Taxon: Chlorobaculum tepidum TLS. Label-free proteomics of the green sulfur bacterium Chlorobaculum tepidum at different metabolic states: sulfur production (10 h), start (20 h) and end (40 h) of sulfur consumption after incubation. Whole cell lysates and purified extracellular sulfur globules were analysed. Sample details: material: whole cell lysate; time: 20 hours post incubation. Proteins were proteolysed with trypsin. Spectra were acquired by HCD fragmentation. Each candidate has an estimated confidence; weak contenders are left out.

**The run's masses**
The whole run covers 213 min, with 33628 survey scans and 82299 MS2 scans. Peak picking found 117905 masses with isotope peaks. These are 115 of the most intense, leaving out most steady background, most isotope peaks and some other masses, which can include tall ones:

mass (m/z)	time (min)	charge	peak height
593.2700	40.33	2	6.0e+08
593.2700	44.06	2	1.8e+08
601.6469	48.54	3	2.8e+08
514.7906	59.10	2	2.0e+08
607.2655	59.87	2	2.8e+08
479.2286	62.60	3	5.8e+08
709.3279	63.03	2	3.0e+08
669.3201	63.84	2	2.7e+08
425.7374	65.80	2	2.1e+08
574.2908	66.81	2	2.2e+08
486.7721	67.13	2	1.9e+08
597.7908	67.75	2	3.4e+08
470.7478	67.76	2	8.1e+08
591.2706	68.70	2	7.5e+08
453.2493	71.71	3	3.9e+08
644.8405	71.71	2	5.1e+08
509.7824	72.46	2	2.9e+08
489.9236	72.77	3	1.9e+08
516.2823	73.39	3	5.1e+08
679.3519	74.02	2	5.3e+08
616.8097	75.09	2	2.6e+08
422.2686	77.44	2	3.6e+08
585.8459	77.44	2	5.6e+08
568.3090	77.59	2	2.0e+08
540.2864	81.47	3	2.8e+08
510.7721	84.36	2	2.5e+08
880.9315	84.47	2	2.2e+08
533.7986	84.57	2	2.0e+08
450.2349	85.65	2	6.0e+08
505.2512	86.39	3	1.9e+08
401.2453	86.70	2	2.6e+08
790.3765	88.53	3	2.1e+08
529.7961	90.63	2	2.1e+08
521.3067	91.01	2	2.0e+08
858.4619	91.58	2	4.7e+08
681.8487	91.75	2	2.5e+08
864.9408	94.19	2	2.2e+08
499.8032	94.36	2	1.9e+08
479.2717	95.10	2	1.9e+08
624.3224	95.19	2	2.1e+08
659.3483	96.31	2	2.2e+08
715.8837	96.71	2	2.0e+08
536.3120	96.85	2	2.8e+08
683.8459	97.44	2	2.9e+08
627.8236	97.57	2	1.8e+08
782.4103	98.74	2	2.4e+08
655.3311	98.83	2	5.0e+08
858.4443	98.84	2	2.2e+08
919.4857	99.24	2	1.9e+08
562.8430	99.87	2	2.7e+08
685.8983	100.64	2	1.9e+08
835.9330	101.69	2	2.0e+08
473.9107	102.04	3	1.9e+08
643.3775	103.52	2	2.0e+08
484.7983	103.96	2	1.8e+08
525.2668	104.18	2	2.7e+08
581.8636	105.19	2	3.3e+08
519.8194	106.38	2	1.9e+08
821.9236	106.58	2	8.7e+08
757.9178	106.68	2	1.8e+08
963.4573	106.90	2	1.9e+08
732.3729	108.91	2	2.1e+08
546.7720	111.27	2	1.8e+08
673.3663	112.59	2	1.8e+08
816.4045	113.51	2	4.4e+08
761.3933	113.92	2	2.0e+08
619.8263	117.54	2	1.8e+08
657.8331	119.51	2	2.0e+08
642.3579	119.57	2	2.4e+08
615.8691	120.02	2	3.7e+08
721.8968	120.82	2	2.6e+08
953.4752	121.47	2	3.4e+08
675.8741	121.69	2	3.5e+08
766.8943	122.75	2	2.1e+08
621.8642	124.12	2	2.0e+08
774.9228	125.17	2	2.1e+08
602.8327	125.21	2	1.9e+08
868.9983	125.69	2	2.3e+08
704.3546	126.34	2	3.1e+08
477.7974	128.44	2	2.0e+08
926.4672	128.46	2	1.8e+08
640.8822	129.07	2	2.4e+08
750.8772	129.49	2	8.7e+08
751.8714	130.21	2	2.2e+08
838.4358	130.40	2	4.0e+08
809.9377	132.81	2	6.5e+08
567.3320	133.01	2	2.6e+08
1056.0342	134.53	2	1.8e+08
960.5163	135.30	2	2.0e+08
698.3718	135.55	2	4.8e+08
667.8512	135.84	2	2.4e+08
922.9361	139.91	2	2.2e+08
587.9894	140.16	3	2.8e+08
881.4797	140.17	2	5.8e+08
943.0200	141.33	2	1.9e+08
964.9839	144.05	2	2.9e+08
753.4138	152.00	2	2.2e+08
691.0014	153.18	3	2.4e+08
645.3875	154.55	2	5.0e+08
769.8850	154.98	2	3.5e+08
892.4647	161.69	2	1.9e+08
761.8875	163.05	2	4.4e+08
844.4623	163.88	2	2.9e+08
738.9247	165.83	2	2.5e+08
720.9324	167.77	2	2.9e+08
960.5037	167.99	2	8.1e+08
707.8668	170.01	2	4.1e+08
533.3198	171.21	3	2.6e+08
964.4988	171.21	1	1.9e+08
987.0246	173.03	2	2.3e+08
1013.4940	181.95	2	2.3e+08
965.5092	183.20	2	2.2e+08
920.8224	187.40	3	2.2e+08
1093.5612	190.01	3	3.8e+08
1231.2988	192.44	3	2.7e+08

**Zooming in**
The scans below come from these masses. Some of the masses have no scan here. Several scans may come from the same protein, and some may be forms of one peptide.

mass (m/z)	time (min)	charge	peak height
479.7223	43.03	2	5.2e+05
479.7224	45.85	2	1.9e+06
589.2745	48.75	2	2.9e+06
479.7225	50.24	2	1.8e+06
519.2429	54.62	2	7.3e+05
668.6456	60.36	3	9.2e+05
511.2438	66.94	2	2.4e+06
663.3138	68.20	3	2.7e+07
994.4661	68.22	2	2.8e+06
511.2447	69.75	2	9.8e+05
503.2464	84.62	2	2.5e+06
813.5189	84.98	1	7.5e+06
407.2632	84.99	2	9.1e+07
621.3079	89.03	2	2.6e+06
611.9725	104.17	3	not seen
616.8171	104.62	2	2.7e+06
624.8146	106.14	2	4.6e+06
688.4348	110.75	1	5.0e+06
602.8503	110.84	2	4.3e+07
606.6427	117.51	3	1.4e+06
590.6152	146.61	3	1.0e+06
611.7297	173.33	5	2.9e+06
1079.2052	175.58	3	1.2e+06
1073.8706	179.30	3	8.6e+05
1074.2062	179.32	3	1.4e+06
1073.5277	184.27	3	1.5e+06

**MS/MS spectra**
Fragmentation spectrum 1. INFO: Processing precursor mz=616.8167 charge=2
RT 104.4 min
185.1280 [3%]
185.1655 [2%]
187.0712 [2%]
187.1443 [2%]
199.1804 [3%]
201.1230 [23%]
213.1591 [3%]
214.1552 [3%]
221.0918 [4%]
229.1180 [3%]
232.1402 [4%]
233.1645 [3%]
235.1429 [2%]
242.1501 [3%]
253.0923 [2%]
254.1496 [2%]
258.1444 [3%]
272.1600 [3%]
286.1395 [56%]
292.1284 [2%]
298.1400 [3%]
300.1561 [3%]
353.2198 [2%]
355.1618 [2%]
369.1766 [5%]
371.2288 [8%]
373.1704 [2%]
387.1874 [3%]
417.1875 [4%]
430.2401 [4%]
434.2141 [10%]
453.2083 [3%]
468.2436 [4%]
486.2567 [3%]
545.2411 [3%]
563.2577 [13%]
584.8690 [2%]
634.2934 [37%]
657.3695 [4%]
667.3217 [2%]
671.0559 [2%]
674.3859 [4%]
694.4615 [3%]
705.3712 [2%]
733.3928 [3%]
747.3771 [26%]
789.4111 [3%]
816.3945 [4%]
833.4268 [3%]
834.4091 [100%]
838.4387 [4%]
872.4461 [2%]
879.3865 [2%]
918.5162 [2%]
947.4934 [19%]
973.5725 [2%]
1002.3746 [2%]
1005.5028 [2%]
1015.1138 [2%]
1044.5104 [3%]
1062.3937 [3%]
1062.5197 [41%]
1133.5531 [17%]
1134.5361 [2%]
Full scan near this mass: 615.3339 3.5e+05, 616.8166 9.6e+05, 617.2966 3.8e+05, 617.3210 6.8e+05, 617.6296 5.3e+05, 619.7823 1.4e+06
Assignment: VADISLAEW(ox)GR
Match confidence: fairly confident, 90%
Assignments: 185.13 -> int. LA; 187.07 -> int. AD; 201.12 -> int. IS; 229.12 -> int. DI; 232.14 -> y(2); 254.15 -> int. SLA-H2O; 258.14 -> a(3); 272.16 -> int. SLA; 286.14 -> b(3); 300.16 -> int. ADI; 387.19 -> int. ADIS; 417.19 -> y(3)-NH3; 434.21 -> y(3); 468.24 -> b(5)-H2O; 486.26 -> b(5); 545.24 -> y(4)-H2O; 563.26 -> y(4); 634.29 -> y(5); 747.38 -> y(6); 816.39 -> y(7)-H2O; 834.41 -> y(7); 947.49 -> y(8); 1044.51 -> y(9)-H2O; 1062.52 -> y(9); 1133.55 -> y(10)

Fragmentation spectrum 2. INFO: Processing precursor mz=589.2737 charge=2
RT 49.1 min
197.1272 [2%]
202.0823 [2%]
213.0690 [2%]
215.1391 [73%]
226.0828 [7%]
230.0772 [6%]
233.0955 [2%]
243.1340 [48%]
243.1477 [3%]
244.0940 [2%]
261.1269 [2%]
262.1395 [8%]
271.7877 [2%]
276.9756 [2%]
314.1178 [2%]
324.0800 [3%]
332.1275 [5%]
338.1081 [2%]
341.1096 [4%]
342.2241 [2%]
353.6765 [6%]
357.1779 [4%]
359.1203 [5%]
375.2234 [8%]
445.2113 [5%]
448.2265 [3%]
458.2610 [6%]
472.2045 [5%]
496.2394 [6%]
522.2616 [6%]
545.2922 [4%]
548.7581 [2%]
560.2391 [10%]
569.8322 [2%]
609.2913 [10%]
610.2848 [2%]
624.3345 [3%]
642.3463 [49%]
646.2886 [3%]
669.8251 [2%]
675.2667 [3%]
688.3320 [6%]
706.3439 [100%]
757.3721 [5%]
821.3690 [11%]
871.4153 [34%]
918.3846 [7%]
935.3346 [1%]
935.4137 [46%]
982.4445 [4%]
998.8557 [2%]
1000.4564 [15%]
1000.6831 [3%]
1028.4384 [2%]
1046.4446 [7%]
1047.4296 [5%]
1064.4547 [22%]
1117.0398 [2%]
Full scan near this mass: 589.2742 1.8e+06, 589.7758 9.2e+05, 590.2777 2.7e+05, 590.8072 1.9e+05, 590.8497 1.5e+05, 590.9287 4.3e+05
Assignment: IENDPSM(ox)LDK
Match confidence: confident, 99%
Assignments: 202.08 -> int. ND-CO; 215.14 -> a(2); 226.08 -> int. EN-H2O; 230.08 -> int. ND; 243.13 -> b(2); 244.09 -> int. EN; 261.13 -> int. M(ox)L; 262.14 -> y(2); 314.12 -> int. PSM(ox)-H2O; 332.13 -> int. PSM(ox); 341.11 -> int. END-H2O; 353.68 -> y(6)(2+); 357.18 -> b(3); 359.12 -> int. END; 375.22 -> y(3); 445.21 -> int. PSM(ox)L; 458.26 -> y(4)-CH4SO; 472.20 -> b(4); 522.26 -> y(4); 545.29 -> y(5)-CH4SO; 560.24 -> int. PSM(ox)LD; 609.29 -> y(5); 642.35 -> y(6)-CH4SO; 688.33 -> y(6)-H2O; 706.34 -> y(6); 757.37 -> y(7)-CH4SO; 821.37 -> y(7); 871.42 -> y(8)-CH4SO; 918.38 -> y(8)-NH3; 935.41 -> y(8); 1000.46 -> y(9)-CH4SO; 1046.44 -> y(9)-H2O; 1047.43 -> y(9)-NH3; 1064.45 -> y(9)

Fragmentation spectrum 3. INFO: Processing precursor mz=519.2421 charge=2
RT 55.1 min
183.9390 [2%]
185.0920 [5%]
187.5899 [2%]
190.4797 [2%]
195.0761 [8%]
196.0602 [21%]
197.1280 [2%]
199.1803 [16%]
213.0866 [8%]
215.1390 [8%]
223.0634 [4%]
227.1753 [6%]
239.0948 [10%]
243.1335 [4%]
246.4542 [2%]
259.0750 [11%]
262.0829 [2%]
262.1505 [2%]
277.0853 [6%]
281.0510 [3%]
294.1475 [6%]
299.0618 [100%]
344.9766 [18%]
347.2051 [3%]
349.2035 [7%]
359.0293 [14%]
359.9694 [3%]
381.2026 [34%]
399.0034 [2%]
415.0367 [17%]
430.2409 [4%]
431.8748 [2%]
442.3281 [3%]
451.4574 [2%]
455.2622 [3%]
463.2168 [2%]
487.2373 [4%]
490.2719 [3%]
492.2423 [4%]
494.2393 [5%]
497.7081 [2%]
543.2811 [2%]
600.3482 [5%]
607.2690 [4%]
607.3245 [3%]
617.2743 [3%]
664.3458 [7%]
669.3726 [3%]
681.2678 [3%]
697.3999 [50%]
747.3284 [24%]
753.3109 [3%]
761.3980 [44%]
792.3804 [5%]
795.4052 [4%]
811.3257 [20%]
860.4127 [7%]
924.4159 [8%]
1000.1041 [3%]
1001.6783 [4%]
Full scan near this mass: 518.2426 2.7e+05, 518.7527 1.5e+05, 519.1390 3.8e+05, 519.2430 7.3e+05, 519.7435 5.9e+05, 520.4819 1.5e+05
Assignment: EM(ox)PGLM(ox)ATR
Match confidence: confident, 99%
Assignments: 213.09 -> b(2)-CH4SO; 259.08 -> b(2)-H2O; 277.09 -> b(2); 347.21 -> y(3); 349.20 -> y(7)-CH4SO(2+); 381.20 -> y(7)(2+); 430.24 -> y(4)-CH4SO; 494.24 -> y(4); 600.35 -> y(6)-CH4SO; 607.32 -> y(5); 664.35 -> y(6); 697.40 -> y(7)-CH4SO; 761.40 -> y(7)

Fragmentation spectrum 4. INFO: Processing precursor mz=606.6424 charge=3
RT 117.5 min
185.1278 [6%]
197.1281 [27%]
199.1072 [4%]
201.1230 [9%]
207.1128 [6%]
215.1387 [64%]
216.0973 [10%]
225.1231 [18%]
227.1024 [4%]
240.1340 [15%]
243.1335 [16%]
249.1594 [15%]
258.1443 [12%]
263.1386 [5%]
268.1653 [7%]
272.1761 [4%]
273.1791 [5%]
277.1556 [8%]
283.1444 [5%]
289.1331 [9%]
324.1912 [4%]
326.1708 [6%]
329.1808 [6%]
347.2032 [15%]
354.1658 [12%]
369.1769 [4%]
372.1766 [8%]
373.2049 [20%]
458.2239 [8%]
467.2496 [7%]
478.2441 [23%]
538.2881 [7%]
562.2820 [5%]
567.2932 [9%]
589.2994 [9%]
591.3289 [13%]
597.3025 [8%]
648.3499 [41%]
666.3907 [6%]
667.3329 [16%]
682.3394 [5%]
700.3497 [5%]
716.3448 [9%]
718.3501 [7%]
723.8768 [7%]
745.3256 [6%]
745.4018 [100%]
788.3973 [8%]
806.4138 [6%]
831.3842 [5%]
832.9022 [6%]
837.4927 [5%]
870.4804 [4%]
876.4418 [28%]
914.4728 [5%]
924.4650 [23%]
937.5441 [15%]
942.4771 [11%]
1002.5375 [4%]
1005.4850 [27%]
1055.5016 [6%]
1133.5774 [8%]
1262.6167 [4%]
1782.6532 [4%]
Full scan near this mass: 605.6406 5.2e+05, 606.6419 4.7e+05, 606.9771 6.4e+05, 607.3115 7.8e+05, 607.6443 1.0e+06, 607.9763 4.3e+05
Assignment: EIEIAEKEMPGLMATR
Match confidence: confident, 99%
Assignments: 185.13 -> int. IA; 215.14 -> a(2); 225.12 -> b(2)-H2O; 240.13 -> int. EK-H2O; 243.13 -> b(2); 258.14 -> int. EK; 268.17 -> int. PGL; 329.18 -> int. AEK; 347.20 -> y(3); 354.17 -> b(3)-H2O; 372.18 -> b(3); 373.20 -> y(7)(2+); 458.22 -> int. AEKE; 467.25 -> b(4)-H2O; 478.24 -> y(4); 538.29 -> b(5)-H2O; 567.29 -> y(10)(2+); 591.33 -> y(5); 648.35 -> y(6); 667.33 -> y(12)(2+); 723.88 -> y(13)(2+); 745.40 -> y(7); 788.40 -> y(14)(2+); 876.44 -> y(8); 924.47 -> b(8)-H2O; 942.48 -> b(8); 1005.49 -> y(9); 1055.50 -> b(9)-H2O; 1133.58 -> y(10); 1262.62 -> y(11)

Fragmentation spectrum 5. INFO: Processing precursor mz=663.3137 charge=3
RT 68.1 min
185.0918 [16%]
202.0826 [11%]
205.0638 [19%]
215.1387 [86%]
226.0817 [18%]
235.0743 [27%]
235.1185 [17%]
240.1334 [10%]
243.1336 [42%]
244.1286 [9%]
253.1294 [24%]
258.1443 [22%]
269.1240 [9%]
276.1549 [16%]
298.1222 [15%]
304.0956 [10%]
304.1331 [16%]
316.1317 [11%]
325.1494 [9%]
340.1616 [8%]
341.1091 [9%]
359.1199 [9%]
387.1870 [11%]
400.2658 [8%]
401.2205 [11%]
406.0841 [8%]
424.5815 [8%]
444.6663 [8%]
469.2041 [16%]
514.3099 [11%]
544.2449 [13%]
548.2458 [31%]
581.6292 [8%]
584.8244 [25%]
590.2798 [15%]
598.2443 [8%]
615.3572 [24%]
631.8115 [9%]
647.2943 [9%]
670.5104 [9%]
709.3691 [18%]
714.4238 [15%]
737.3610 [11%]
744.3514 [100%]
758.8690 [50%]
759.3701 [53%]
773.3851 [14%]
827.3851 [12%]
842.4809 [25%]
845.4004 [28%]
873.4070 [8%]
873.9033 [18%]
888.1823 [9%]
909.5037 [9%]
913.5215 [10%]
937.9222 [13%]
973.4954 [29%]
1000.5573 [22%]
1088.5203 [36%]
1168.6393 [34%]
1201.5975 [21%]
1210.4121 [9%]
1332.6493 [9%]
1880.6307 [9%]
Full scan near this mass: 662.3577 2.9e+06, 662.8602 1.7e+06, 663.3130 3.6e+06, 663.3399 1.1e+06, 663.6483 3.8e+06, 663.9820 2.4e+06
Compared with scan 2, this peptide measures about 810.39 Da heavier. Recurring here: that scan's b(2). Shifted by that mass, divided by the ion's charge: scan 2's y(4) to 1332.65 (y(12) here), y(6)(2+) to 758.87 (y(14)(2+) here).
Assignment: IENDPSMLDKTPGNAEEK
Match confidence: confident, 99%
Assignments: 185.09 -> int. PS; 215.14 -> a(2); 243.13 -> b(2); 244.13 -> int. DK; 258.14 -> y(2)-H2O; 269.12 -> int. PGN; 276.15 -> y(2); 298.12 -> int. PSM-H2O; 316.13 -> int. PSM; 340.16 -> int. PGNA; 341.11 -> int. END-H2O; 359.12 -> int. END; 387.19 -> y(3)-H2O; 469.20 -> int. PGNAE; 544.24 -> int. PSMLD; 590.28 -> y(5); 598.24 -> int. PGNAEE; 647.29 -> y(6); 744.35 -> y(7); 758.87 -> y(14)(2+); 759.37 -> y(14)(2+) isotope; 827.39 -> y(8)-H2O; 845.40 -> y(8); 873.41 -> y(16)(2+); 937.92 -> y(17)(2+); 973.50 -> y(9); 1088.52 -> y(10); 1201.60 -> y(11); 1332.65 -> y(12)
Further peaks fit a co-eluting peptide: M(ox)SSLGQGAAPASAGAVTGGKPR/3 at m/z 663.01, with 235.07 -> b(2); 400.27 -> y(3); 514.31 -> y(5); 615.36 -> y(6); 714.42 -> y(7); 842.48 -> y(9); 913.52 -> y(10); 1000.56 -> y(11); 1168.64 -> y(13)

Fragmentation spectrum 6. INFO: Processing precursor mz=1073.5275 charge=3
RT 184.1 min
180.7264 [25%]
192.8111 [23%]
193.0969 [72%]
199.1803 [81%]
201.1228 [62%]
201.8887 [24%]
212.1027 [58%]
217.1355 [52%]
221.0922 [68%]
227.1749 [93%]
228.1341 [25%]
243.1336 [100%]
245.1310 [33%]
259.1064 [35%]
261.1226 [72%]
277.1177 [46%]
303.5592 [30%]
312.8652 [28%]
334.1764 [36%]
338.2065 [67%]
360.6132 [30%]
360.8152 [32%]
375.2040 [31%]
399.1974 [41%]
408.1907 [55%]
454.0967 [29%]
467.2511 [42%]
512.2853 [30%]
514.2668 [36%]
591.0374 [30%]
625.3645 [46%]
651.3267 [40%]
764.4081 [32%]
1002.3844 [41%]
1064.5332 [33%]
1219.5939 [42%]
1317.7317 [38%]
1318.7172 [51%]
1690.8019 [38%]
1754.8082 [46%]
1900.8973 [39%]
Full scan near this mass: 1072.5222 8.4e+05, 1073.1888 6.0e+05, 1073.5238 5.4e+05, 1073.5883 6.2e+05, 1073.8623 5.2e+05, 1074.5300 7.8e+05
Assignment: (pyro)-QILEFEGGLGPNLIVDDGGDATLM(ox)IHFGYK
Match confidence: tentative, 60%
Also possible: something else, tentative, 40%
Assignments: 338.21 -> b(3); 467.25 -> b(4); 514.27 -> y(4); 651.33 -> y(5); 764.41 -> y(6); 1690.80 -> y(16)-CH4SO; 1754.81 -> y(16)
Further peaks fit a co-eluting peptide: GYLSPYFVTNSETM(ox)EAELDEALILIHDK/3 at m/z 1072.19, with 221.09 -> b(2); 334.18 -> b(3); 399.20 -> y(3); 512.29 -> y(4); 625.36 -> y(5)

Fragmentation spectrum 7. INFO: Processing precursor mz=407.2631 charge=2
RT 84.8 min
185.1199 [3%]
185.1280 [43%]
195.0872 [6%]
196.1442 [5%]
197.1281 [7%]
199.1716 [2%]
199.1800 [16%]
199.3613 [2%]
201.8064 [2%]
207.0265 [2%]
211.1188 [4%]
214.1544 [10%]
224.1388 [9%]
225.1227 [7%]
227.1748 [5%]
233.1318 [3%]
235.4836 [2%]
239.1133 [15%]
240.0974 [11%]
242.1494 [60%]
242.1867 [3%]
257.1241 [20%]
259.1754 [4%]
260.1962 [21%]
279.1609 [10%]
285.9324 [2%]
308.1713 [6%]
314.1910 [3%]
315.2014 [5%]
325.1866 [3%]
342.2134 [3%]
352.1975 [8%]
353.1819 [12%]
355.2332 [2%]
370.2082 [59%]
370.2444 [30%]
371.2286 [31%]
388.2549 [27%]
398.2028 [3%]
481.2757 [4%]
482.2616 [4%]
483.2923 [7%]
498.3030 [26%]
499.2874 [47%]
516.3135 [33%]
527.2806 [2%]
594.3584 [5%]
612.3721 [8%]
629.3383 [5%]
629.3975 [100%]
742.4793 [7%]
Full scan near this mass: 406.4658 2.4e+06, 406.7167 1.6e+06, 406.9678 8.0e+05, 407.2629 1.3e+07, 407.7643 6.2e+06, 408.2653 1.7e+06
Assignment: ALLQQLK
Match confidence: confident, 99%
Assignments: 185.13 -> b(2); 199.18 -> int. LL-CO; 214.15 -> int. LQ-CO; 227.17 -> int. LL; 242.15 -> int. LQ; 242.19 -> y(2)-H2O; 257.12 -> int. QQ; 260.20 -> y(2); 315.20 -> y(5)(2+); 355.23 -> int. LLQ; 370.21 -> int. LQQ; 370.24 -> y(3)-H2O; 371.23 -> y(3)-NH3; 388.25 -> y(3); 483.29 -> int. LLQQ; 498.30 -> y(4)-H2O; 499.29 -> y(4)-NH3; 516.31 -> y(4); 612.37 -> y(5)-NH3; 629.40 -> y(5); 742.48 -> y(6)

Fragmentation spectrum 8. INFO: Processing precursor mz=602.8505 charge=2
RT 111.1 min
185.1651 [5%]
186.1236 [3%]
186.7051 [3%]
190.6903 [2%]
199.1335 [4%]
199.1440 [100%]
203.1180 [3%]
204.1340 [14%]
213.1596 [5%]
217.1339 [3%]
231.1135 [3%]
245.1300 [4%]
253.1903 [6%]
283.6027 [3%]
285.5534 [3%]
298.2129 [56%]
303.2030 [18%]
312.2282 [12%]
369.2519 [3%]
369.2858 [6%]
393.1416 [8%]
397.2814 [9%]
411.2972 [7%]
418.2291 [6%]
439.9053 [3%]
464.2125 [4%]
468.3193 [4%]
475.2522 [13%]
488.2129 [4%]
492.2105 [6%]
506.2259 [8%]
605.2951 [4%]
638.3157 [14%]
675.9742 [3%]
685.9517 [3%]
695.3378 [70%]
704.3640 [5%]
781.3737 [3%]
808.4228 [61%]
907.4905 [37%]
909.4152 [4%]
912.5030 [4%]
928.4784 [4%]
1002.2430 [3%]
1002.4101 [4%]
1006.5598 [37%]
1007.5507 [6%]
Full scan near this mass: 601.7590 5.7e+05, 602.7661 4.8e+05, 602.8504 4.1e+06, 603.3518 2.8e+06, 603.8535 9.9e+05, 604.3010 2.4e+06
Assignment: VVVVLGYGDVGK
Match confidence: confident, 99%
Assignments: 185.17 -> int. VL-CO; 186.12 -> y(2)-H2O; 199.14 -> b(2); 204.13 -> y(2); 213.16 -> int. VL; 298.21 -> b(3); 303.20 -> y(3); 312.23 -> int. VVL; 369.25 -> int. VVLG; 369.29 -> a(4); 393.14 -> int. GYGD; 397.28 -> b(4); 411.30 -> int. VVVL; 418.23 -> y(4); 475.25 -> y(5); 638.32 -> y(6); 695.34 -> y(7); 808.42 -> y(8); 907.49 -> y(9); 1006.56 -> y(10)

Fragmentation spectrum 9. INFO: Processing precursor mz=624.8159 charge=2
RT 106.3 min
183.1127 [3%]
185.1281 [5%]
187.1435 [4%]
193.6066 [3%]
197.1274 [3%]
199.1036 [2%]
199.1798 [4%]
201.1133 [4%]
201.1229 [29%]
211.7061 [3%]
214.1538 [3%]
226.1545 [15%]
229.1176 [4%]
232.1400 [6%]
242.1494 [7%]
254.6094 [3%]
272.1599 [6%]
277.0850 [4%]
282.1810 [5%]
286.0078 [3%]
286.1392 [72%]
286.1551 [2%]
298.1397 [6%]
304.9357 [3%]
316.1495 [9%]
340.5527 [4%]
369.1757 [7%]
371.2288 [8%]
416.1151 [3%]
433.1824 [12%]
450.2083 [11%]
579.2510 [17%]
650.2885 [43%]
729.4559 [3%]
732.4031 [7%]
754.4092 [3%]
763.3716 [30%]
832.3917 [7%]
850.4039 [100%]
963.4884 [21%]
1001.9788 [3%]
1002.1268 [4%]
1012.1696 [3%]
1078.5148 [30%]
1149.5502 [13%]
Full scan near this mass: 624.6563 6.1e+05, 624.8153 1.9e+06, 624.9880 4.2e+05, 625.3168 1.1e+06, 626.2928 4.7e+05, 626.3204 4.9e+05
Relative to scan 1, the neutral mass is about 16.00 Da heavier. Shared peaks include that scan's b(3) and y(2). Shifted by that mass: scan 1's y(3) to 450.21, y(4) to 579.25, y(5) to 650.29, y(6) to 763.37, y(7) to 850.40.
Assignment: VADISLAEW(diox)GR
Match confidence: fairly confident, 90%
Assignments: 183.11 -> int. IS-H2O; 185.13 -> int. LA; 201.12 -> int. IS; 229.12 -> int. DI; 232.14 -> y(2); 272.16 -> int. SLA; 286.14 -> b(3); 298.14 -> int. DIS-H2O; 316.15 -> int. DIS; 433.18 -> y(3)-NH3; 450.21 -> y(3); 579.25 -> y(4); 650.29 -> y(5); 763.37 -> y(6); 832.39 -> y(7)-H2O; 850.40 -> y(7); 963.49 -> y(8); 1078.51 -> y(9); 1149.55 -> y(10)

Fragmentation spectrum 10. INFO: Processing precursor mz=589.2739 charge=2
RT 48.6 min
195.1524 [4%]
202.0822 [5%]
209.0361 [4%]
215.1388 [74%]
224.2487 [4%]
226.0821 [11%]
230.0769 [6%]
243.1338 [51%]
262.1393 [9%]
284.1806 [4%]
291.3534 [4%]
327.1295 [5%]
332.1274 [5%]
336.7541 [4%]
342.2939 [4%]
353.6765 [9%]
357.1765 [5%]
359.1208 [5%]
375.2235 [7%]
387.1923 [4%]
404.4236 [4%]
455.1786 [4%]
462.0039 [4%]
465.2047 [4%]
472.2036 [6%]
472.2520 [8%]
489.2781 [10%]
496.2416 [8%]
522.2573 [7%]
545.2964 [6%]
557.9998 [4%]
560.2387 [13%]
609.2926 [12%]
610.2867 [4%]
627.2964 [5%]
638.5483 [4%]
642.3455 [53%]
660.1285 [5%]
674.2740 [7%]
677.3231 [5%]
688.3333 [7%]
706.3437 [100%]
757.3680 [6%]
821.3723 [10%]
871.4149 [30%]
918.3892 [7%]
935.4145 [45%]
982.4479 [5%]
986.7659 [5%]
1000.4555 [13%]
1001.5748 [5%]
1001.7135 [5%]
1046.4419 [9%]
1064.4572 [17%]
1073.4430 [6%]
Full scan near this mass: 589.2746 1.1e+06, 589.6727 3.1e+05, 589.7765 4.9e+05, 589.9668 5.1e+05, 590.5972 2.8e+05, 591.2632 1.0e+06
The same precursor as scan 2. The peaks in common include scan 2's y(3), y(4), y(5), y(6), y(6)(2+), y(7), y(8) and y(9).
Assignment: IENDPSM(ox)LDK
Match confidence: confident, 99%
Assignments: 202.08 -> int. ND-CO; 215.14 -> a(2); 230.08 -> int. ND; 243.13 -> b(2); 262.14 -> y(2); 327.13 -> int. NDP; 332.13 -> int. PSM(ox); 353.68 -> y(6)(2+); 357.18 -> b(3); 359.12 -> int. END; 375.22 -> y(3); 455.18 -> b(4)-NH3; 472.20 -> b(4); 522.26 -> y(4); 545.30 -> y(5)-CH4SO; 560.24 -> int. PSM(ox)LD; 609.29 -> y(5); 642.35 -> y(6)-CH4SO; 688.33 -> y(6)-H2O; 706.34 -> y(6); 757.37 -> y(7)-CH4SO; 821.37 -> y(7); 871.41 -> y(8)-CH4SO; 918.39 -> y(8)-NH3; 935.41 -> y(8); 1000.46 -> y(9)-CH4SO; 1046.44 -> y(9)-H2O; 1064.46 -> y(9)

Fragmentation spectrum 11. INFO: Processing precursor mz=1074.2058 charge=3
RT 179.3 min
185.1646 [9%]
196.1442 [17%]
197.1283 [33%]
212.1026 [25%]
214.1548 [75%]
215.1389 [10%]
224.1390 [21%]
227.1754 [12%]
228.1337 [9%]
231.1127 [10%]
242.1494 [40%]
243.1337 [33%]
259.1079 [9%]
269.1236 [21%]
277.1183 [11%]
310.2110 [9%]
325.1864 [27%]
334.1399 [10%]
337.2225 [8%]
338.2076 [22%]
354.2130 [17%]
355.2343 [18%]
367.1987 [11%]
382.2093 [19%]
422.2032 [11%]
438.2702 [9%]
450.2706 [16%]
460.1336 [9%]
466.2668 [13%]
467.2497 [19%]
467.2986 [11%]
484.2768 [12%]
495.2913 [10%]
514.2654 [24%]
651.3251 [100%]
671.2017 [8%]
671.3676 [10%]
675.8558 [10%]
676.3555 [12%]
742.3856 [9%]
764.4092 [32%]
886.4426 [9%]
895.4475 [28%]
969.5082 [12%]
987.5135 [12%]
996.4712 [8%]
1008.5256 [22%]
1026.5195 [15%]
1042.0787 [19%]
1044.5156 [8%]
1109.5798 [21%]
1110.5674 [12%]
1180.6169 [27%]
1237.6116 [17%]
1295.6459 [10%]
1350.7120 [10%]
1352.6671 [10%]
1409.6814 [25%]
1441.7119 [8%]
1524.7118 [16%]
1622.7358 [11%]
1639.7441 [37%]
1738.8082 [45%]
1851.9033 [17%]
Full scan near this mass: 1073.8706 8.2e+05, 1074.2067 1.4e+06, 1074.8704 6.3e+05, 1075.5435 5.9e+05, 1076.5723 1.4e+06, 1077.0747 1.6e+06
Assignment: QILEFEGGLGPNLIVDDGGDATLMIHFGYK isolated at M+1
Match confidence: confident, 99%
Assignments: 197.13 -> int. TL-H2O; 212.10 -> int. PN; 214.15 -> a(2); 215.14 -> int. TL; 224.14 -> b(2)-H2O; 227.18 -> int. IL; 228.13 -> int. NL; 242.15 -> b(2); 243.13 -> int. LE; 259.11 -> int. EF-H2O; 269.12 -> int. GPN; 277.12 -> int. EF; 325.19 -> int. PNL; 334.14 -> int. FEG; 337.22 -> b(3)-H2O; 338.21 -> b(3)-NH3; 355.23 -> b(3); 367.20 -> y(3); 382.21 -> int. LGPN; 438.27 -> int. PNLI; 466.27 -> b(4)-H2O; 467.25 -> b(4)-NH3; 484.28 -> b(4); 514.27 -> y(4); 651.33 -> y(5); 764.41 -> y(6); 895.45 -> y(7); 969.51 -> b(9)-H2O; 987.51 -> b(9); 1008.53 -> y(8); 1026.52 -> b(10)-H2O; 1109.58 -> y(9); 1180.62 -> y(10); 1237.61 -> b(12)-H2O; 1295.65 -> y(11); 1350.71 -> b(13)-H2O; 1352.67 -> y(12); 1409.68 -> y(13); 1524.71 -> y(14); 1639.74 -> y(15); 1738.81 -> y(16); 1851.90 -> y(17)

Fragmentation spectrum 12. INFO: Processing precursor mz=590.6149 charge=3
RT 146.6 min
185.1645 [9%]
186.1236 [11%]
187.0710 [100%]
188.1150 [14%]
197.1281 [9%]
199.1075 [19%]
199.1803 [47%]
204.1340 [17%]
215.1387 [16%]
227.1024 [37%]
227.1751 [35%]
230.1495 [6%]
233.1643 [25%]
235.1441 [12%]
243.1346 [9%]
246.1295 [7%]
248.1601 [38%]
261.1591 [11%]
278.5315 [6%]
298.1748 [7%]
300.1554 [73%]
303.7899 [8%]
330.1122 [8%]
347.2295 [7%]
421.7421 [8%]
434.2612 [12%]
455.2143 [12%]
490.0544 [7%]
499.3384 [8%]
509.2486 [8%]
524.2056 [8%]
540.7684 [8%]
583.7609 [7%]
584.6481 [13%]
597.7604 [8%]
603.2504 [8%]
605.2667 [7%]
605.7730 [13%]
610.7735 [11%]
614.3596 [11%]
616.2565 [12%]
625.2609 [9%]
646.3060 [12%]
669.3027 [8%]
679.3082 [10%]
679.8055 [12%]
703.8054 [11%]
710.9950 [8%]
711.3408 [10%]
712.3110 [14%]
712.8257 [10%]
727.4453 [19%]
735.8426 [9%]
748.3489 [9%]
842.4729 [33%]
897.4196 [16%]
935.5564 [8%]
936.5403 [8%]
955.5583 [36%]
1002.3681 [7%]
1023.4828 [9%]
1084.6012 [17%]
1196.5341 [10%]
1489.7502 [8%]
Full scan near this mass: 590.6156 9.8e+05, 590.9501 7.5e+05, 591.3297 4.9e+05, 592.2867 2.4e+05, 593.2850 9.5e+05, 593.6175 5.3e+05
Assignment: GELLFPAINVNDSVTK plus an iron(III) ion in place of three protons (+52.911 Da), site not determined
Match confidence: tentative, 40%
Also possible: something else, tentative, 60%
Assignments: 187.07 -> b(2); 230.15 -> y(2)-H2O; 248.16 -> y(2); 300.16 -> b(3); 347.23 -> y(3); 434.26 -> y(4); 605.77 -> y(11)(2+); 679.31 -> y(12)(2+); 679.81 -> y(12)(2+) isotope; 735.84 -> y(13)(2+)

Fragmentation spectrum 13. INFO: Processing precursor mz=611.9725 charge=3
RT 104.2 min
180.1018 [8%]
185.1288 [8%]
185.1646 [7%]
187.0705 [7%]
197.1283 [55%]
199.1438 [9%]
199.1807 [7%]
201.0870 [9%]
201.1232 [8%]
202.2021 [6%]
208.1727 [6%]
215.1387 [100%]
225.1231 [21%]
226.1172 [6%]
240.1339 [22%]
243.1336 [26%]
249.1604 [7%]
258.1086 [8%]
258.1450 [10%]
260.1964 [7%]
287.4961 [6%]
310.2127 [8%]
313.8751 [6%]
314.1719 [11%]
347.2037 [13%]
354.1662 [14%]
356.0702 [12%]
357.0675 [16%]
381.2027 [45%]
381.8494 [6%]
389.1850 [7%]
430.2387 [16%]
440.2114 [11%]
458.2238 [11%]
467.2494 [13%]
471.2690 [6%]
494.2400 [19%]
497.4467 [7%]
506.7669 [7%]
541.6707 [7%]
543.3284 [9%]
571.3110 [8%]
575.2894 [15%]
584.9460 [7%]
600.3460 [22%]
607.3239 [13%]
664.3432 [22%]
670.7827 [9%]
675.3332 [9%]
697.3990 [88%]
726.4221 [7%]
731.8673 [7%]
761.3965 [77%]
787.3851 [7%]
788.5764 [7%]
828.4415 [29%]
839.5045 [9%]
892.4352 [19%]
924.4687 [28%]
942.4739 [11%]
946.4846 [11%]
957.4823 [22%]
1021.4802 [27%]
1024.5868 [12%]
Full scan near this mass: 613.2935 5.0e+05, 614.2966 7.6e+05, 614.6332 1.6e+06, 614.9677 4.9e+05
Compared with scan 4, this peptide measures about 15.99 Da heavier. Recurring here: scan 4's b(2), b(8) and y(3). Shifted by that mass, divided by the ion's charge: that scan's y(4) to 494.24, y(5) to 607.32, y(6) to 664.34, y(7) to 761.40, y(7)(2+) to 381.20.
Assignment: EIEIAEKEMPGLM(ox)ATR
Match confidence: confident, 99%
Assignments: 185.13 -> int. IA; 201.09 -> int. AE; 215.14 -> a(2); 225.12 -> b(2)-H2O; 240.13 -> int. EK-H2O; 243.13 -> b(2); 258.15 -> int. EK; 314.17 -> int. EIA; 347.20 -> y(3); 354.17 -> b(3)-H2O; 381.20 -> y(7)(2+); 389.19 -> int. KEM; 430.24 -> y(4)-CH4SO; 458.22 -> int. AEKE; 467.25 -> b(4)-H2O; 494.24 -> y(4); 543.33 -> y(5)-CH4SO; 575.29 -> y(10)(2+); 600.35 -> y(6)-CH4SO; 607.32 -> y(5); 664.34 -> y(6); 675.33 -> y(12)(2+); 697.40 -> y(7)-CH4SO; 731.87 -> y(13)(2+); 761.40 -> y(7); 787.39 -> y(14)-H2O(2+); 828.44 -> y(8)-CH4SO; 892.44 -> y(8); 924.47 -> b(8)-H2O; 942.47 -> b(8); 957.48 -> y(9)-CH4SO; 1021.48 -> y(9)

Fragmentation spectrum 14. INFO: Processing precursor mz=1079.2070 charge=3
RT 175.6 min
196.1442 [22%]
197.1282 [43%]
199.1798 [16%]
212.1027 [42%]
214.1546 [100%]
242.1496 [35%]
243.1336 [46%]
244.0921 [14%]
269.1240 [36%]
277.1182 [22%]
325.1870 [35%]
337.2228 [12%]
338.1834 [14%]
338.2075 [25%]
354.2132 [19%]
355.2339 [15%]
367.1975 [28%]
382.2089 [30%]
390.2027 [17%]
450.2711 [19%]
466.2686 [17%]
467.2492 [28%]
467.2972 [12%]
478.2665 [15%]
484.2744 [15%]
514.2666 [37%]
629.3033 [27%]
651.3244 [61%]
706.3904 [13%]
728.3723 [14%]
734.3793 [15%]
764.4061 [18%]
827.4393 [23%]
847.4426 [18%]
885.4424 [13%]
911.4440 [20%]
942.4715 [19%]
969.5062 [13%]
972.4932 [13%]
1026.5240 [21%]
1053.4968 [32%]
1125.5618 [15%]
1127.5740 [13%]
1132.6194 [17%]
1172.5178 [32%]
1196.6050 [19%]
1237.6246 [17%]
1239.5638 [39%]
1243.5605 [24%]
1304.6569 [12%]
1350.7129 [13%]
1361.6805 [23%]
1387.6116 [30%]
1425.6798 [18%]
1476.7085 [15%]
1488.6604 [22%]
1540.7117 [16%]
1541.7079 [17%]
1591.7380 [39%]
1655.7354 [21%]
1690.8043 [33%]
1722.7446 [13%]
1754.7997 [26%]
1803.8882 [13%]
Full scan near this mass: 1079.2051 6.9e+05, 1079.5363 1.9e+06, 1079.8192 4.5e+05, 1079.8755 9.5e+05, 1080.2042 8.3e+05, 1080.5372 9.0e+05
Assignment: QILEFEGGLGPNLIVDDGGDATLM(ox)IHFGYK
Match confidence: fairly confident, 90%
Assignments: 212.10 -> int. PN; 214.15 -> a(2); 242.15 -> b(2); 243.13 -> int. LE; 244.09 -> int. EGG; 269.12 -> int. GPN; 277.12 -> int. EF; 325.19 -> int. PNL; 337.22 -> b(3)-H2O; 338.21 -> b(3)-NH3; 355.23 -> b(3); 367.20 -> y(3); 382.21 -> int. LGPN; 390.20 -> int. LEF; 466.27 -> b(4)-H2O; 467.25 -> b(4)-NH3; 484.27 -> b(4); 514.27 -> y(4); 651.32 -> y(5); 764.41 -> y(6); 847.44 -> y(7)-CH4SO; 911.44 -> y(7); 969.51 -> b(9)-H2O; 1026.52 -> b(10)-H2O; 1125.56 -> y(9); 1132.62 -> y(10)-CH4SO; 1196.61 -> y(10); 1237.62 -> b(12)-H2O; 1304.66 -> y(12)-CH4SO; 1350.71 -> b(13)-H2O; 1361.68 -> b(26)(2+); 1425.68 -> y(13); 1476.71 -> y(14)-CH4SO; 1540.71 -> y(14); 1541.71 -> y(14) isotope; 1591.74 -> y(15)-CH4SO; 1655.74 -> y(15); 1690.80 -> y(16)-CH4SO; 1754.80 -> y(16); 1803.89 -> y(17)-CH4SO
Further peaks fit a co-eluting peptide: LRDVSYFGDADQFSFTGSADDDVVYQYR/3 at m/z 1079.49, with 338.18 -> y(2); 629.30 -> y(4); 728.37 -> y(5); 734.38 -> b(6); 827.44 -> y(6); 942.47 -> y(7); 1053.50 -> b(9); 1172.52 -> y(9); 1239.56 -> b(11); 1243.56 -> y(10); 1387.61 -> y(12); 1488.66 -> y(13)

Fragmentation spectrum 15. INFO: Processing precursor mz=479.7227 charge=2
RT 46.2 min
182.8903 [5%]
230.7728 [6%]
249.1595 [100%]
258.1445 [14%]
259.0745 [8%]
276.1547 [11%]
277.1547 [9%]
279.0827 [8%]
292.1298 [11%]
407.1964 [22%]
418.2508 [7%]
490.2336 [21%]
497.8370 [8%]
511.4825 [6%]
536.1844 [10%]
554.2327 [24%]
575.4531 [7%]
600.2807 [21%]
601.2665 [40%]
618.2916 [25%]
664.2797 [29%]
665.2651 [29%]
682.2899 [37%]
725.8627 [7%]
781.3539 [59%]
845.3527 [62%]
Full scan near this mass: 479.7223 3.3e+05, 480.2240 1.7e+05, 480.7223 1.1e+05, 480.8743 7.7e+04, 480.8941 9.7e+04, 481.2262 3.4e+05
Assignment: LYQM(ox)MEK
Match confidence: fairly confident, 90%
Also possible: LYQMM(ox)EK, doubtful, 5%
The doubt is over which residue is modified.
Assignments (best match): 249.16 -> a(2); 258.14 -> y(2)-H2O; 276.15 -> y(2); 277.15 -> b(2); 279.08 -> int. M(ox)M; 292.13 -> int. YQ; 407.20 -> y(3); 490.23 -> y(4)-CH4SO; 536.18 -> int. QM(ox)ME; 554.23 -> y(4); 618.29 -> y(5)-CH4SO; 664.28 -> y(5)-H2O; 665.27 -> y(5)-NH3; 682.29 -> y(5); 781.35 -> y(6)-CH4SO; 845.35 -> y(6)

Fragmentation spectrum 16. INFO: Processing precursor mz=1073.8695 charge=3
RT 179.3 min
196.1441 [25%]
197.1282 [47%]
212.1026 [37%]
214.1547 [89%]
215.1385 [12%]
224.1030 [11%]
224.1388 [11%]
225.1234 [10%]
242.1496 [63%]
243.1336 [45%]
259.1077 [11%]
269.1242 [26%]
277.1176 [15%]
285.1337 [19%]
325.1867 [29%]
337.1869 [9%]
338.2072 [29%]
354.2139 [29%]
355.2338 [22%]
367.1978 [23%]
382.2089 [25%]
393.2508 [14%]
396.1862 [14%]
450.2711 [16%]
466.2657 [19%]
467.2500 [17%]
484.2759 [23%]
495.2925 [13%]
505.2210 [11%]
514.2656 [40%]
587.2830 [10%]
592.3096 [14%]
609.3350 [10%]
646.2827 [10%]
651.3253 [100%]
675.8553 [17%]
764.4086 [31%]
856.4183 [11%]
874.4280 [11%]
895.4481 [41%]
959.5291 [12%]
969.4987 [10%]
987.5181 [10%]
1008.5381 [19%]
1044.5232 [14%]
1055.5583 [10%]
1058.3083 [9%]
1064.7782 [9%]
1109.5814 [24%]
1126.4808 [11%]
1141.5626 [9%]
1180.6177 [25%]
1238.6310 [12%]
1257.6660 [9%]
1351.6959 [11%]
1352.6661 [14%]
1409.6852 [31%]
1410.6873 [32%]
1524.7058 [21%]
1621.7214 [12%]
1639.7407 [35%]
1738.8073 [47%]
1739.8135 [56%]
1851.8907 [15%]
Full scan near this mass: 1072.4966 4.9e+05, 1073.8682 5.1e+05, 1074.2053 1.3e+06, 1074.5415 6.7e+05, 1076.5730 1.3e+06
Against scan 14, the neutral mass is about 16.01 Da lighter. The peaks in common include that scan's b(2), b(3), b(4), y(3), y(4), y(5) and y(6). Moved by the same mass: that scan's y(7) to 895.45, y(10) to 1180.62, y(13) to 1409.69, y(14) to 1524.71, y(15) to 1639.74.
Assignment: QILEFEGGLGPNLIVDDGGDATLMIHFGYK
Match confidence: confident, 99%
Assignments: 197.13 -> int. TL-H2O; 212.10 -> int. PN; 214.15 -> a(2); 215.14 -> int. TL; 224.14 -> b(2)-H2O; 225.12 -> b(2)-NH3; 242.15 -> b(2); 243.13 -> int. LE; 259.11 -> int. EF-H2O; 269.12 -> int. GPN; 277.12 -> int. EF; 285.13 -> int. HF; 325.19 -> int. PNL; 338.21 -> b(3)-NH3; 355.23 -> b(3); 367.20 -> y(3); 382.21 -> int. LGPN; 466.27 -> b(4)-H2O; 467.25 -> b(4)-NH3; 484.28 -> b(4); 505.22 -> int. HFGY; 514.27 -> y(4); 651.33 -> y(5); 764.41 -> y(6); 856.42 -> b(8)-H2O; 874.43 -> b(8); 895.45 -> y(7); 969.50 -> b(9)-H2O; 987.52 -> b(9); 1008.54 -> y(8); 1109.58 -> y(9); 1180.62 -> y(10); 1351.70 -> b(13)-NH3; 1352.67 -> y(12); 1409.69 -> y(13); 1410.69 -> y(13) isotope; 1524.71 -> y(14); 1621.72 -> y(15)-H2O; 1639.74 -> y(15); 1738.81 -> y(16); 1739.81 -> y(16) isotope; 1851.89 -> y(17)

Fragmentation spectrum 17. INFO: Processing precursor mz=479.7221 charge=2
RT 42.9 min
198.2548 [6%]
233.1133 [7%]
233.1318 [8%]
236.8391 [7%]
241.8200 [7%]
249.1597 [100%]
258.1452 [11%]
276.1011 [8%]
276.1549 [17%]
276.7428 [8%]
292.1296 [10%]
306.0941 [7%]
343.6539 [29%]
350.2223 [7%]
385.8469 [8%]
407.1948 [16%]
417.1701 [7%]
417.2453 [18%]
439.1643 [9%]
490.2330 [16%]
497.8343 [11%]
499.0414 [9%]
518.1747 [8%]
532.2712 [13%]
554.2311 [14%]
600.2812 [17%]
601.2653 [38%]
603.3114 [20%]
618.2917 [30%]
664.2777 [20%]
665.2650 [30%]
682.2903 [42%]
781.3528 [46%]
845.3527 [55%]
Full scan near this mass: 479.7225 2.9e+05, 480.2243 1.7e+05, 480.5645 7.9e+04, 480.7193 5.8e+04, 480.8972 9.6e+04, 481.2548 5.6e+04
Same precursor as scan 15, but 3 min earlier. Recurring here: scan 15's y(2), y(3), y(4), y(5) and y(6).
Assignment: LYQM(ox)MEK
Match confidence: fairly confident, 90%
Also possible: LYQMM(ox)EK, doubtful, 10%
The doubt is over which residue is modified.
Assignments (best match): 249.16 -> a(2); 258.15 -> y(2)-H2O; 276.10 -> int. QM(ox); 276.15 -> y(2); 292.13 -> int. YQ; 407.19 -> y(3); 439.16 -> int. YQM(ox); 490.23 -> y(4)-CH4SO; 554.23 -> y(4); 618.29 -> y(5)-CH4SO; 664.28 -> y(5)-H2O; 665.27 -> y(5)-NH3; 682.29 -> y(5); 781.35 -> y(6)-CH4SO; 845.35 -> y(6)

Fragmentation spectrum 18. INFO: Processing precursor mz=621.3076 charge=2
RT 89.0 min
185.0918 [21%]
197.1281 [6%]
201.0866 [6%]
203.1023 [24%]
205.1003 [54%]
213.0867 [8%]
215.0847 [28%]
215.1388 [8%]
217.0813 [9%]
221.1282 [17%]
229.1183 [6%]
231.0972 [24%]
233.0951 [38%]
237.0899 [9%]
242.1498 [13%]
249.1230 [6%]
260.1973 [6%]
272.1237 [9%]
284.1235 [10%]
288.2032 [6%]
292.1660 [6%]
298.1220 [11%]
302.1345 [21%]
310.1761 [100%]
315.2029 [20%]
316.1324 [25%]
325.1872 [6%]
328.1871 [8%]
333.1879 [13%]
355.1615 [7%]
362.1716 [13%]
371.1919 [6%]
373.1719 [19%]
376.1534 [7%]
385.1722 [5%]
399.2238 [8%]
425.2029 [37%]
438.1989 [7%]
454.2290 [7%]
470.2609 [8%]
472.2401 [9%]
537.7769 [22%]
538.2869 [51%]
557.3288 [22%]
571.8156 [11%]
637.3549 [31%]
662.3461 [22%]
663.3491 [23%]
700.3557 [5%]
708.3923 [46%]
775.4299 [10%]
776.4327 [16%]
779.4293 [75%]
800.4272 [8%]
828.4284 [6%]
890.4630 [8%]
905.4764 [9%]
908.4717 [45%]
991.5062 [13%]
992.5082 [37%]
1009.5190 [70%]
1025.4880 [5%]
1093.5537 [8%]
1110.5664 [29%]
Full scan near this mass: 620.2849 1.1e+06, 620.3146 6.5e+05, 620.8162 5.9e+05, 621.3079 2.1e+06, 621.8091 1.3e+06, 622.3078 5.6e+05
Assignment: MTTEAAVLDYK
Match confidence: confident, 99%
Assignments: 185.09 -> int. TT-H2O; 201.09 -> int. EA; 203.10 -> int. TT; 205.10 -> a(2); 213.09 -> int. TE-H2O; 215.08 -> b(2)-H2O; 229.12 -> int. LD; 231.10 -> int. TE; 233.10 -> b(2); 242.15 -> int. AAV; 272.12 -> int. EAA; 284.12 -> int. TEA-H2O; 292.17 -> y(2)-H2O; 302.13 -> int. TEA; 310.18 -> y(2); 316.13 -> b(3)-H2O; 328.19 -> int. VLD; 371.19 -> int. EAAV; 373.17 -> int. TEAA; 399.22 -> int. AVLD; 425.20 -> y(3); 538.29 -> y(4); 637.35 -> y(5); 708.39 -> y(6); 779.43 -> y(7); 890.46 -> y(8)-H2O; 908.47 -> y(8); 991.51 -> y(9)-H2O; 1009.52 -> y(9); 1110.57 -> y(10)

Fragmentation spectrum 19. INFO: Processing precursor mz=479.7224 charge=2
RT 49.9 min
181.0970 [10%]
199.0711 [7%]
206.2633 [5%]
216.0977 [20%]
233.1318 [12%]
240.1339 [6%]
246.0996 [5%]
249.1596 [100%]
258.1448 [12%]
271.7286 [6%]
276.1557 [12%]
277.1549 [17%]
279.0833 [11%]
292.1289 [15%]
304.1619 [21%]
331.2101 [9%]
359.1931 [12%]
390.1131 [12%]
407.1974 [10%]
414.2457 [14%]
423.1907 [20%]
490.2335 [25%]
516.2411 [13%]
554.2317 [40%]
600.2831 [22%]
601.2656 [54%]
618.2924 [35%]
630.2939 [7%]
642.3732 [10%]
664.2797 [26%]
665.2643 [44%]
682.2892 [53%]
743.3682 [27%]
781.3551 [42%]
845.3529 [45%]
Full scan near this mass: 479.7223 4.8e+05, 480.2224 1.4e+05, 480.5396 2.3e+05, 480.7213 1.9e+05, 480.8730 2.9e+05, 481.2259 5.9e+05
Same precursor as scan 15, but 4 min later. A modification may sit on another residue here, which would move the fragments between the two sites. The peaks in common include scan 15's b(2), y(2), y(4), y(5) and y(6).
Assignment: LYQMM(ox)EK
Match confidence: leaning, 80%
Also possible: LYQM(ox)MEK, doubtful, 15%
The doubt is over which residue is modified.
Assignments (best match): 249.16 -> a(2); 258.14 -> y(2)-H2O; 276.16 -> y(2); 277.15 -> b(2); 279.08 -> int. MM(ox); 292.13 -> int. YQ; 359.19 -> y(3)-CH4SO; 423.19 -> y(3); 490.23 -> y(4)-CH4SO; 554.23 -> y(4); 618.29 -> y(5)-CH4SO; 664.28 -> y(5)-H2O; 665.26 -> y(5)-NH3; 682.29 -> y(5); 781.36 -> y(6)-CH4SO; 845.35 -> y(6)

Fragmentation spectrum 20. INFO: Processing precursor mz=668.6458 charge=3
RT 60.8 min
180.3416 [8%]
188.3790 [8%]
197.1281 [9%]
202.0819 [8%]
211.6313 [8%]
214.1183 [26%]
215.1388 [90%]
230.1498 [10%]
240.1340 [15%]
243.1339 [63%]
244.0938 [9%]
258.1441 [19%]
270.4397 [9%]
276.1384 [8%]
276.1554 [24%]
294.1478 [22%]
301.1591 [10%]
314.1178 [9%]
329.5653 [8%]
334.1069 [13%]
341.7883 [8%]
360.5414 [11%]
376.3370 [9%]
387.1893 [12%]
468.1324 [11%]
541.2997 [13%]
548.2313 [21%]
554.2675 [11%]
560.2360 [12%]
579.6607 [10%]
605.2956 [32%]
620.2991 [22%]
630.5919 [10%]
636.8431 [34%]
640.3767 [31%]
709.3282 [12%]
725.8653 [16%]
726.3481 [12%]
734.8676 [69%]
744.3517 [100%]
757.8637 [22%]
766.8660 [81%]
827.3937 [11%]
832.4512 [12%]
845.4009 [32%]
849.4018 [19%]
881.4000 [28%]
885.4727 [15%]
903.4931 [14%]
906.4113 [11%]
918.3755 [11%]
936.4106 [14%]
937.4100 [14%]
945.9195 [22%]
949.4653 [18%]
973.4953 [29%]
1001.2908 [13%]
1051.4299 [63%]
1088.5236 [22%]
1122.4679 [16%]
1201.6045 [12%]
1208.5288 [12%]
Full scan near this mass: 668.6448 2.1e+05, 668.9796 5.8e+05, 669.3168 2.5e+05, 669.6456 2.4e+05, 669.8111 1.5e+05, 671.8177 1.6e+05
Against scan 5, this peptide measures about 16.00 Da heavier. Recurring here: scan 5's b(2), y(2), y(7), y(8), y(9), y(10) and y(11). Moved by the same mass, divided by the ion's charge: scan 5's y(14)(2+) to 766.87, y(16)(2+) to 881.40, y(17)(2+) to 945.92.
Assignment: IENDPSM(ox)LDKTPGNAEEK
Match confidence: confident, 99%
Assignments: 215.14 -> a(2); 230.15 -> int. KT; 243.13 -> b(2); 244.09 -> int. EN; 258.14 -> y(2)-H2O; 276.16 -> y(2); 387.19 -> y(3)-H2O; 560.24 -> int. PSM(ox)LD; 709.33 -> y(13)-H2O(2+); 726.35 -> y(7)-H2O; 734.87 -> y(14)-CH4SO(2+); 744.35 -> y(7); 757.86 -> y(14)-H2O(2+); 766.87 -> y(14)(2+); 827.39 -> y(8)-H2O; 845.40 -> y(8); 849.40 -> y(16)-CH4SO(2+); 881.40 -> y(16)(2+); 937.41 -> y(17)-NH3(2+); 945.92 -> y(17)(2+); 973.50 -> y(9); 1088.52 -> y(10); 1201.60 -> y(11)

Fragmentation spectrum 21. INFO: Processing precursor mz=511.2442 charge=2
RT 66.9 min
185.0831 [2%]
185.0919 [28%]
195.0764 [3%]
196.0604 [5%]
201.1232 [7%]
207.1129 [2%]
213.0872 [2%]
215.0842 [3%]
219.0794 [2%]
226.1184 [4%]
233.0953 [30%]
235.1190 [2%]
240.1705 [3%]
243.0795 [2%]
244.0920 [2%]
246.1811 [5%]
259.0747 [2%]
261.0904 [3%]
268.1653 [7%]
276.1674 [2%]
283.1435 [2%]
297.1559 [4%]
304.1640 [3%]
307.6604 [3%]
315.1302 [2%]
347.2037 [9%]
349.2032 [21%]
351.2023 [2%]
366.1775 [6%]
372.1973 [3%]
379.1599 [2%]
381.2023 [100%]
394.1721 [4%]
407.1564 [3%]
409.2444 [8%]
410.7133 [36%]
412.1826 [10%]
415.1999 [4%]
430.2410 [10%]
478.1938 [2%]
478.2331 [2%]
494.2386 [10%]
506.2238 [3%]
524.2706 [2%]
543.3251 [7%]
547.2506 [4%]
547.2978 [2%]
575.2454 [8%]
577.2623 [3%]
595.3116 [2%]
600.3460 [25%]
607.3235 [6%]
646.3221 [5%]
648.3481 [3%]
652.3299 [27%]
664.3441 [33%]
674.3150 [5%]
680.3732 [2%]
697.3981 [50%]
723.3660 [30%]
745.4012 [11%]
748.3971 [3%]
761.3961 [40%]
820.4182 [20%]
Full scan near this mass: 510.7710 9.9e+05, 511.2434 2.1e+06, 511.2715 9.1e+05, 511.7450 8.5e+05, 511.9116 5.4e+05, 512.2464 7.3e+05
Compared with scan 3, this peptide measures about 16.00 Da lighter. The peaks in common include that scan's y(3), y(4), y(5), y(6), y(7) and y(7)(2+). Moved by the same mass: that scan's b(2) to 261.09.
Assignment: EMPGLM(ox)ATR
Match confidence: confident, 99%
Assignments: 233.10 -> a(2); 243.08 -> b(2)-H2O; 261.09 -> b(2); 268.17 -> int. PGL; 276.17 -> y(2); 304.16 -> y(5)(2+); 347.20 -> y(3); 349.20 -> y(7)-CH4SO(2+); 372.20 -> y(7)-H2O(2+); 381.20 -> y(7)(2+); 415.20 -> int. PGLM(ox); 430.24 -> y(4)-CH4SO; 494.24 -> y(4); 543.33 -> y(5)-CH4SO; 600.35 -> y(6)-CH4SO; 607.32 -> y(5); 664.34 -> y(6); 697.40 -> y(7)-CH4SO; 761.40 -> y(7)
Further peaks fit a co-eluting peptide: SIPAGADYVK/2 at m/z 510.77, with 201.12 -> b(2); 246.18 -> y(2); 409.24 -> y(3); 524.27 -> y(4); 595.31 -> y(5); 652.33 -> y(6); 723.37 -> y(7); 820.42 -> y(8)

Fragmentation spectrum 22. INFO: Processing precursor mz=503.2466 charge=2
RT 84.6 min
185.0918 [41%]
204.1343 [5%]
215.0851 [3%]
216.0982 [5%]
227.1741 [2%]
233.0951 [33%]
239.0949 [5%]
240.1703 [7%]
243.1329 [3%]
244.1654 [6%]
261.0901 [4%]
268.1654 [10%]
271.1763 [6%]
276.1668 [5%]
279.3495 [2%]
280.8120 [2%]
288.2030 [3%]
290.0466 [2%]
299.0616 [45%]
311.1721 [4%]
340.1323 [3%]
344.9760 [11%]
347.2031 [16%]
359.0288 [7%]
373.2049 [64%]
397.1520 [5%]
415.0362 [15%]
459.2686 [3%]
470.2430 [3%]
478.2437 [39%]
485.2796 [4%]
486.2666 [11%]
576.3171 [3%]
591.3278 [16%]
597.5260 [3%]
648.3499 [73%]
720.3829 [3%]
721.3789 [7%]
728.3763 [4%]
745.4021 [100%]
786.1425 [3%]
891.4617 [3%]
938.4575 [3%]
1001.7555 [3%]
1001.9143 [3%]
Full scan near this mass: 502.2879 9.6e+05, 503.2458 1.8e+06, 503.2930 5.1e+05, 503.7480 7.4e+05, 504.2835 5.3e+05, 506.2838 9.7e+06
Compared with scan 21, this peptide measures about 16.00 Da lighter. Shared peaks include scan 21's b(2), y(2) and y(3). Shifted by that mass, divided by the ion's charge: that scan's y(4) to 478.24, y(5) to 591.33, y(6) to 648.35, y(7) to 745.40, y(7)(2+) to 373.20.
Assignment: EMPGLMATR
Match confidence: confident, 99%
Assignments: 233.10 -> a(2); 261.09 -> b(2); 268.17 -> int. PGL; 276.17 -> y(2); 340.13 -> b(3)-H2O; 347.20 -> y(3); 373.20 -> y(7)(2+); 397.15 -> b(4)-H2O; 470.24 -> int. PGLMA; 478.24 -> y(4); 591.33 -> y(5); 648.35 -> y(6); 728.38 -> y(7)-NH3; 745.40 -> y(7)

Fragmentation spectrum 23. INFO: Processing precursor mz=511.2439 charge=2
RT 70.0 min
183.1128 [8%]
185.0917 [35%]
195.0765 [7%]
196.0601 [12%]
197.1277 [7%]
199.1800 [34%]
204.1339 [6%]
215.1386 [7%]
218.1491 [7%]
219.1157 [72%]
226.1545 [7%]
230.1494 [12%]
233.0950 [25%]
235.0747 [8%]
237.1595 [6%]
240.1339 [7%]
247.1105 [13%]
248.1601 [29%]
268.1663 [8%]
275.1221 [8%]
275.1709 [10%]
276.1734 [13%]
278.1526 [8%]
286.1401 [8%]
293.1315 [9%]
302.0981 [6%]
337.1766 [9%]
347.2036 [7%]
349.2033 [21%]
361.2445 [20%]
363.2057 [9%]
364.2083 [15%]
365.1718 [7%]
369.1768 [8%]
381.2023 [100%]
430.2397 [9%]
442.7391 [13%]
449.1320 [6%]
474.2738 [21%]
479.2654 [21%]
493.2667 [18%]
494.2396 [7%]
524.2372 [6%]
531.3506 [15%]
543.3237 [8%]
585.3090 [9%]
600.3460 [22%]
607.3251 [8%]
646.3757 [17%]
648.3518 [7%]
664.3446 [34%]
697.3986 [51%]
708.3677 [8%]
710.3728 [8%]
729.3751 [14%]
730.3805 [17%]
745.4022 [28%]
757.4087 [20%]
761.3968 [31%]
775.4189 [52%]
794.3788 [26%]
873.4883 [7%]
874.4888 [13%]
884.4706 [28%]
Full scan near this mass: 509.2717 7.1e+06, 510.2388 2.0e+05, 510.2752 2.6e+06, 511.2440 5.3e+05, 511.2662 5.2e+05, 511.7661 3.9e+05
The same precursor as scan 21, but 3 min later. Recurring here: that scan's y(3), y(4), y(5), y(6), y(7) and y(7)(2+).
Assignment: EMPGLM(ox)ATR
Match confidence: confident, 99%
Assignments: 233.10 -> a(2); 347.20 -> y(3); 349.20 -> y(7)-CH4SO(2+); 381.20 -> y(7)(2+); 430.24 -> y(4)-CH4SO; 494.24 -> y(4); 543.32 -> y(5)-CH4SO; 600.35 -> y(6)-CH4SO; 607.33 -> y(5); 664.34 -> y(6); 697.40 -> y(7)-CH4SO; 761.40 -> y(7)
Further peaks fit a co-eluting peptide: M(ox)VEDGILTK/2 at m/z 511.27, with 247.11 -> b(2); 248.16 -> y(2); 361.24 -> y(3); 531.35 -> y(5); 646.38 -> y(6); 775.42 -> y(7); 874.49 -> y(8)

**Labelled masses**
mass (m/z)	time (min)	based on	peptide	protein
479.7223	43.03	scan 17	LYQM(ox)MEK (site uncertain)	ahcY
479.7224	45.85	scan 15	LYQM(ox)MEK (site uncertain)	ahcY
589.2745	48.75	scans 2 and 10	IENDPSM(ox)LDK	ahcY
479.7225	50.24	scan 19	LYQMM(ox)EK (site uncertain)	ahcY
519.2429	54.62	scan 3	EM(ox)PGLM(ox)ATR	ahcY
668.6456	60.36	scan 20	IENDPSM(ox)LDKTPGNAEEK	ahcY
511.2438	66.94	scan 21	EMPGLM(ox)ATR	ahcY
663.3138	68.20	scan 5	IENDPSMLDKTPGNAEEK	ahcY
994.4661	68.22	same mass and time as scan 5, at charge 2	IENDPSMLDKTPGNAEEK	ahcY
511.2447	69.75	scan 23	EMPGLM(ox)ATR	ahcY
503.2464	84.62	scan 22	EMPGLMATR	ahcY
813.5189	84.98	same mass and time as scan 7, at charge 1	ALLQQLK	ahcY
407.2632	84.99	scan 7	ALLQQLK	ahcY
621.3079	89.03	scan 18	MTTEAAVLDYK	ahcY
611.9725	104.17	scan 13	EIEIAEKEMPGLM(ox)ATR	ahcY
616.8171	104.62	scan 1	VADISLAEW(ox)GR	ahcY
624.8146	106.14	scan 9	VADISLAEW(diox)GR	ahcY
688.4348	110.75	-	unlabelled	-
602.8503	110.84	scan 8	VVVVLGYGDVGK	ahcY
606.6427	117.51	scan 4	EIEIAEKEMPGLMATR	ahcY
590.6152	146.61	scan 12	GELLFPAINVNDSVTK, carrying an iron(III) ion in place of three protons (+52.911 Da) at an undetermined site (only a guess)	ahcY, if the peptide is right
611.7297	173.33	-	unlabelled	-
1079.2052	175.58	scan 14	QILEFEGGLGPNLIVDDGGDATLM(ox)IHFGYK	ahcY
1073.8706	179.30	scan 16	QILEFEGGLGPNLIVDDGGDATLMIHFGYK	ahcY
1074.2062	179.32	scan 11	QILEFEGGLGPNLIVDDGGDATLMIHFGYK isolated at M+1	ahcY
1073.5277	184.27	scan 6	(pyro)-QILEFEGGLGPNLIVDDGGDATLM(ox)IHFGYK (uncertain)	ahcY, if the peptide is right

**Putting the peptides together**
- Scans 1, 2, 3, 4, 5, 7, 8, 9, 10, 11, 13, 14, 15, 16, 17, 18, 19, 20, 21, 22 and 23: 10 peptides of Adenosylhomocysteinase (ahcY, Q8KEG8). These scans cover residues 1-22, 24-39, 119-173, 204-210 and 255-266 of its 471 residues. Scans 6 and 12 may belong here too.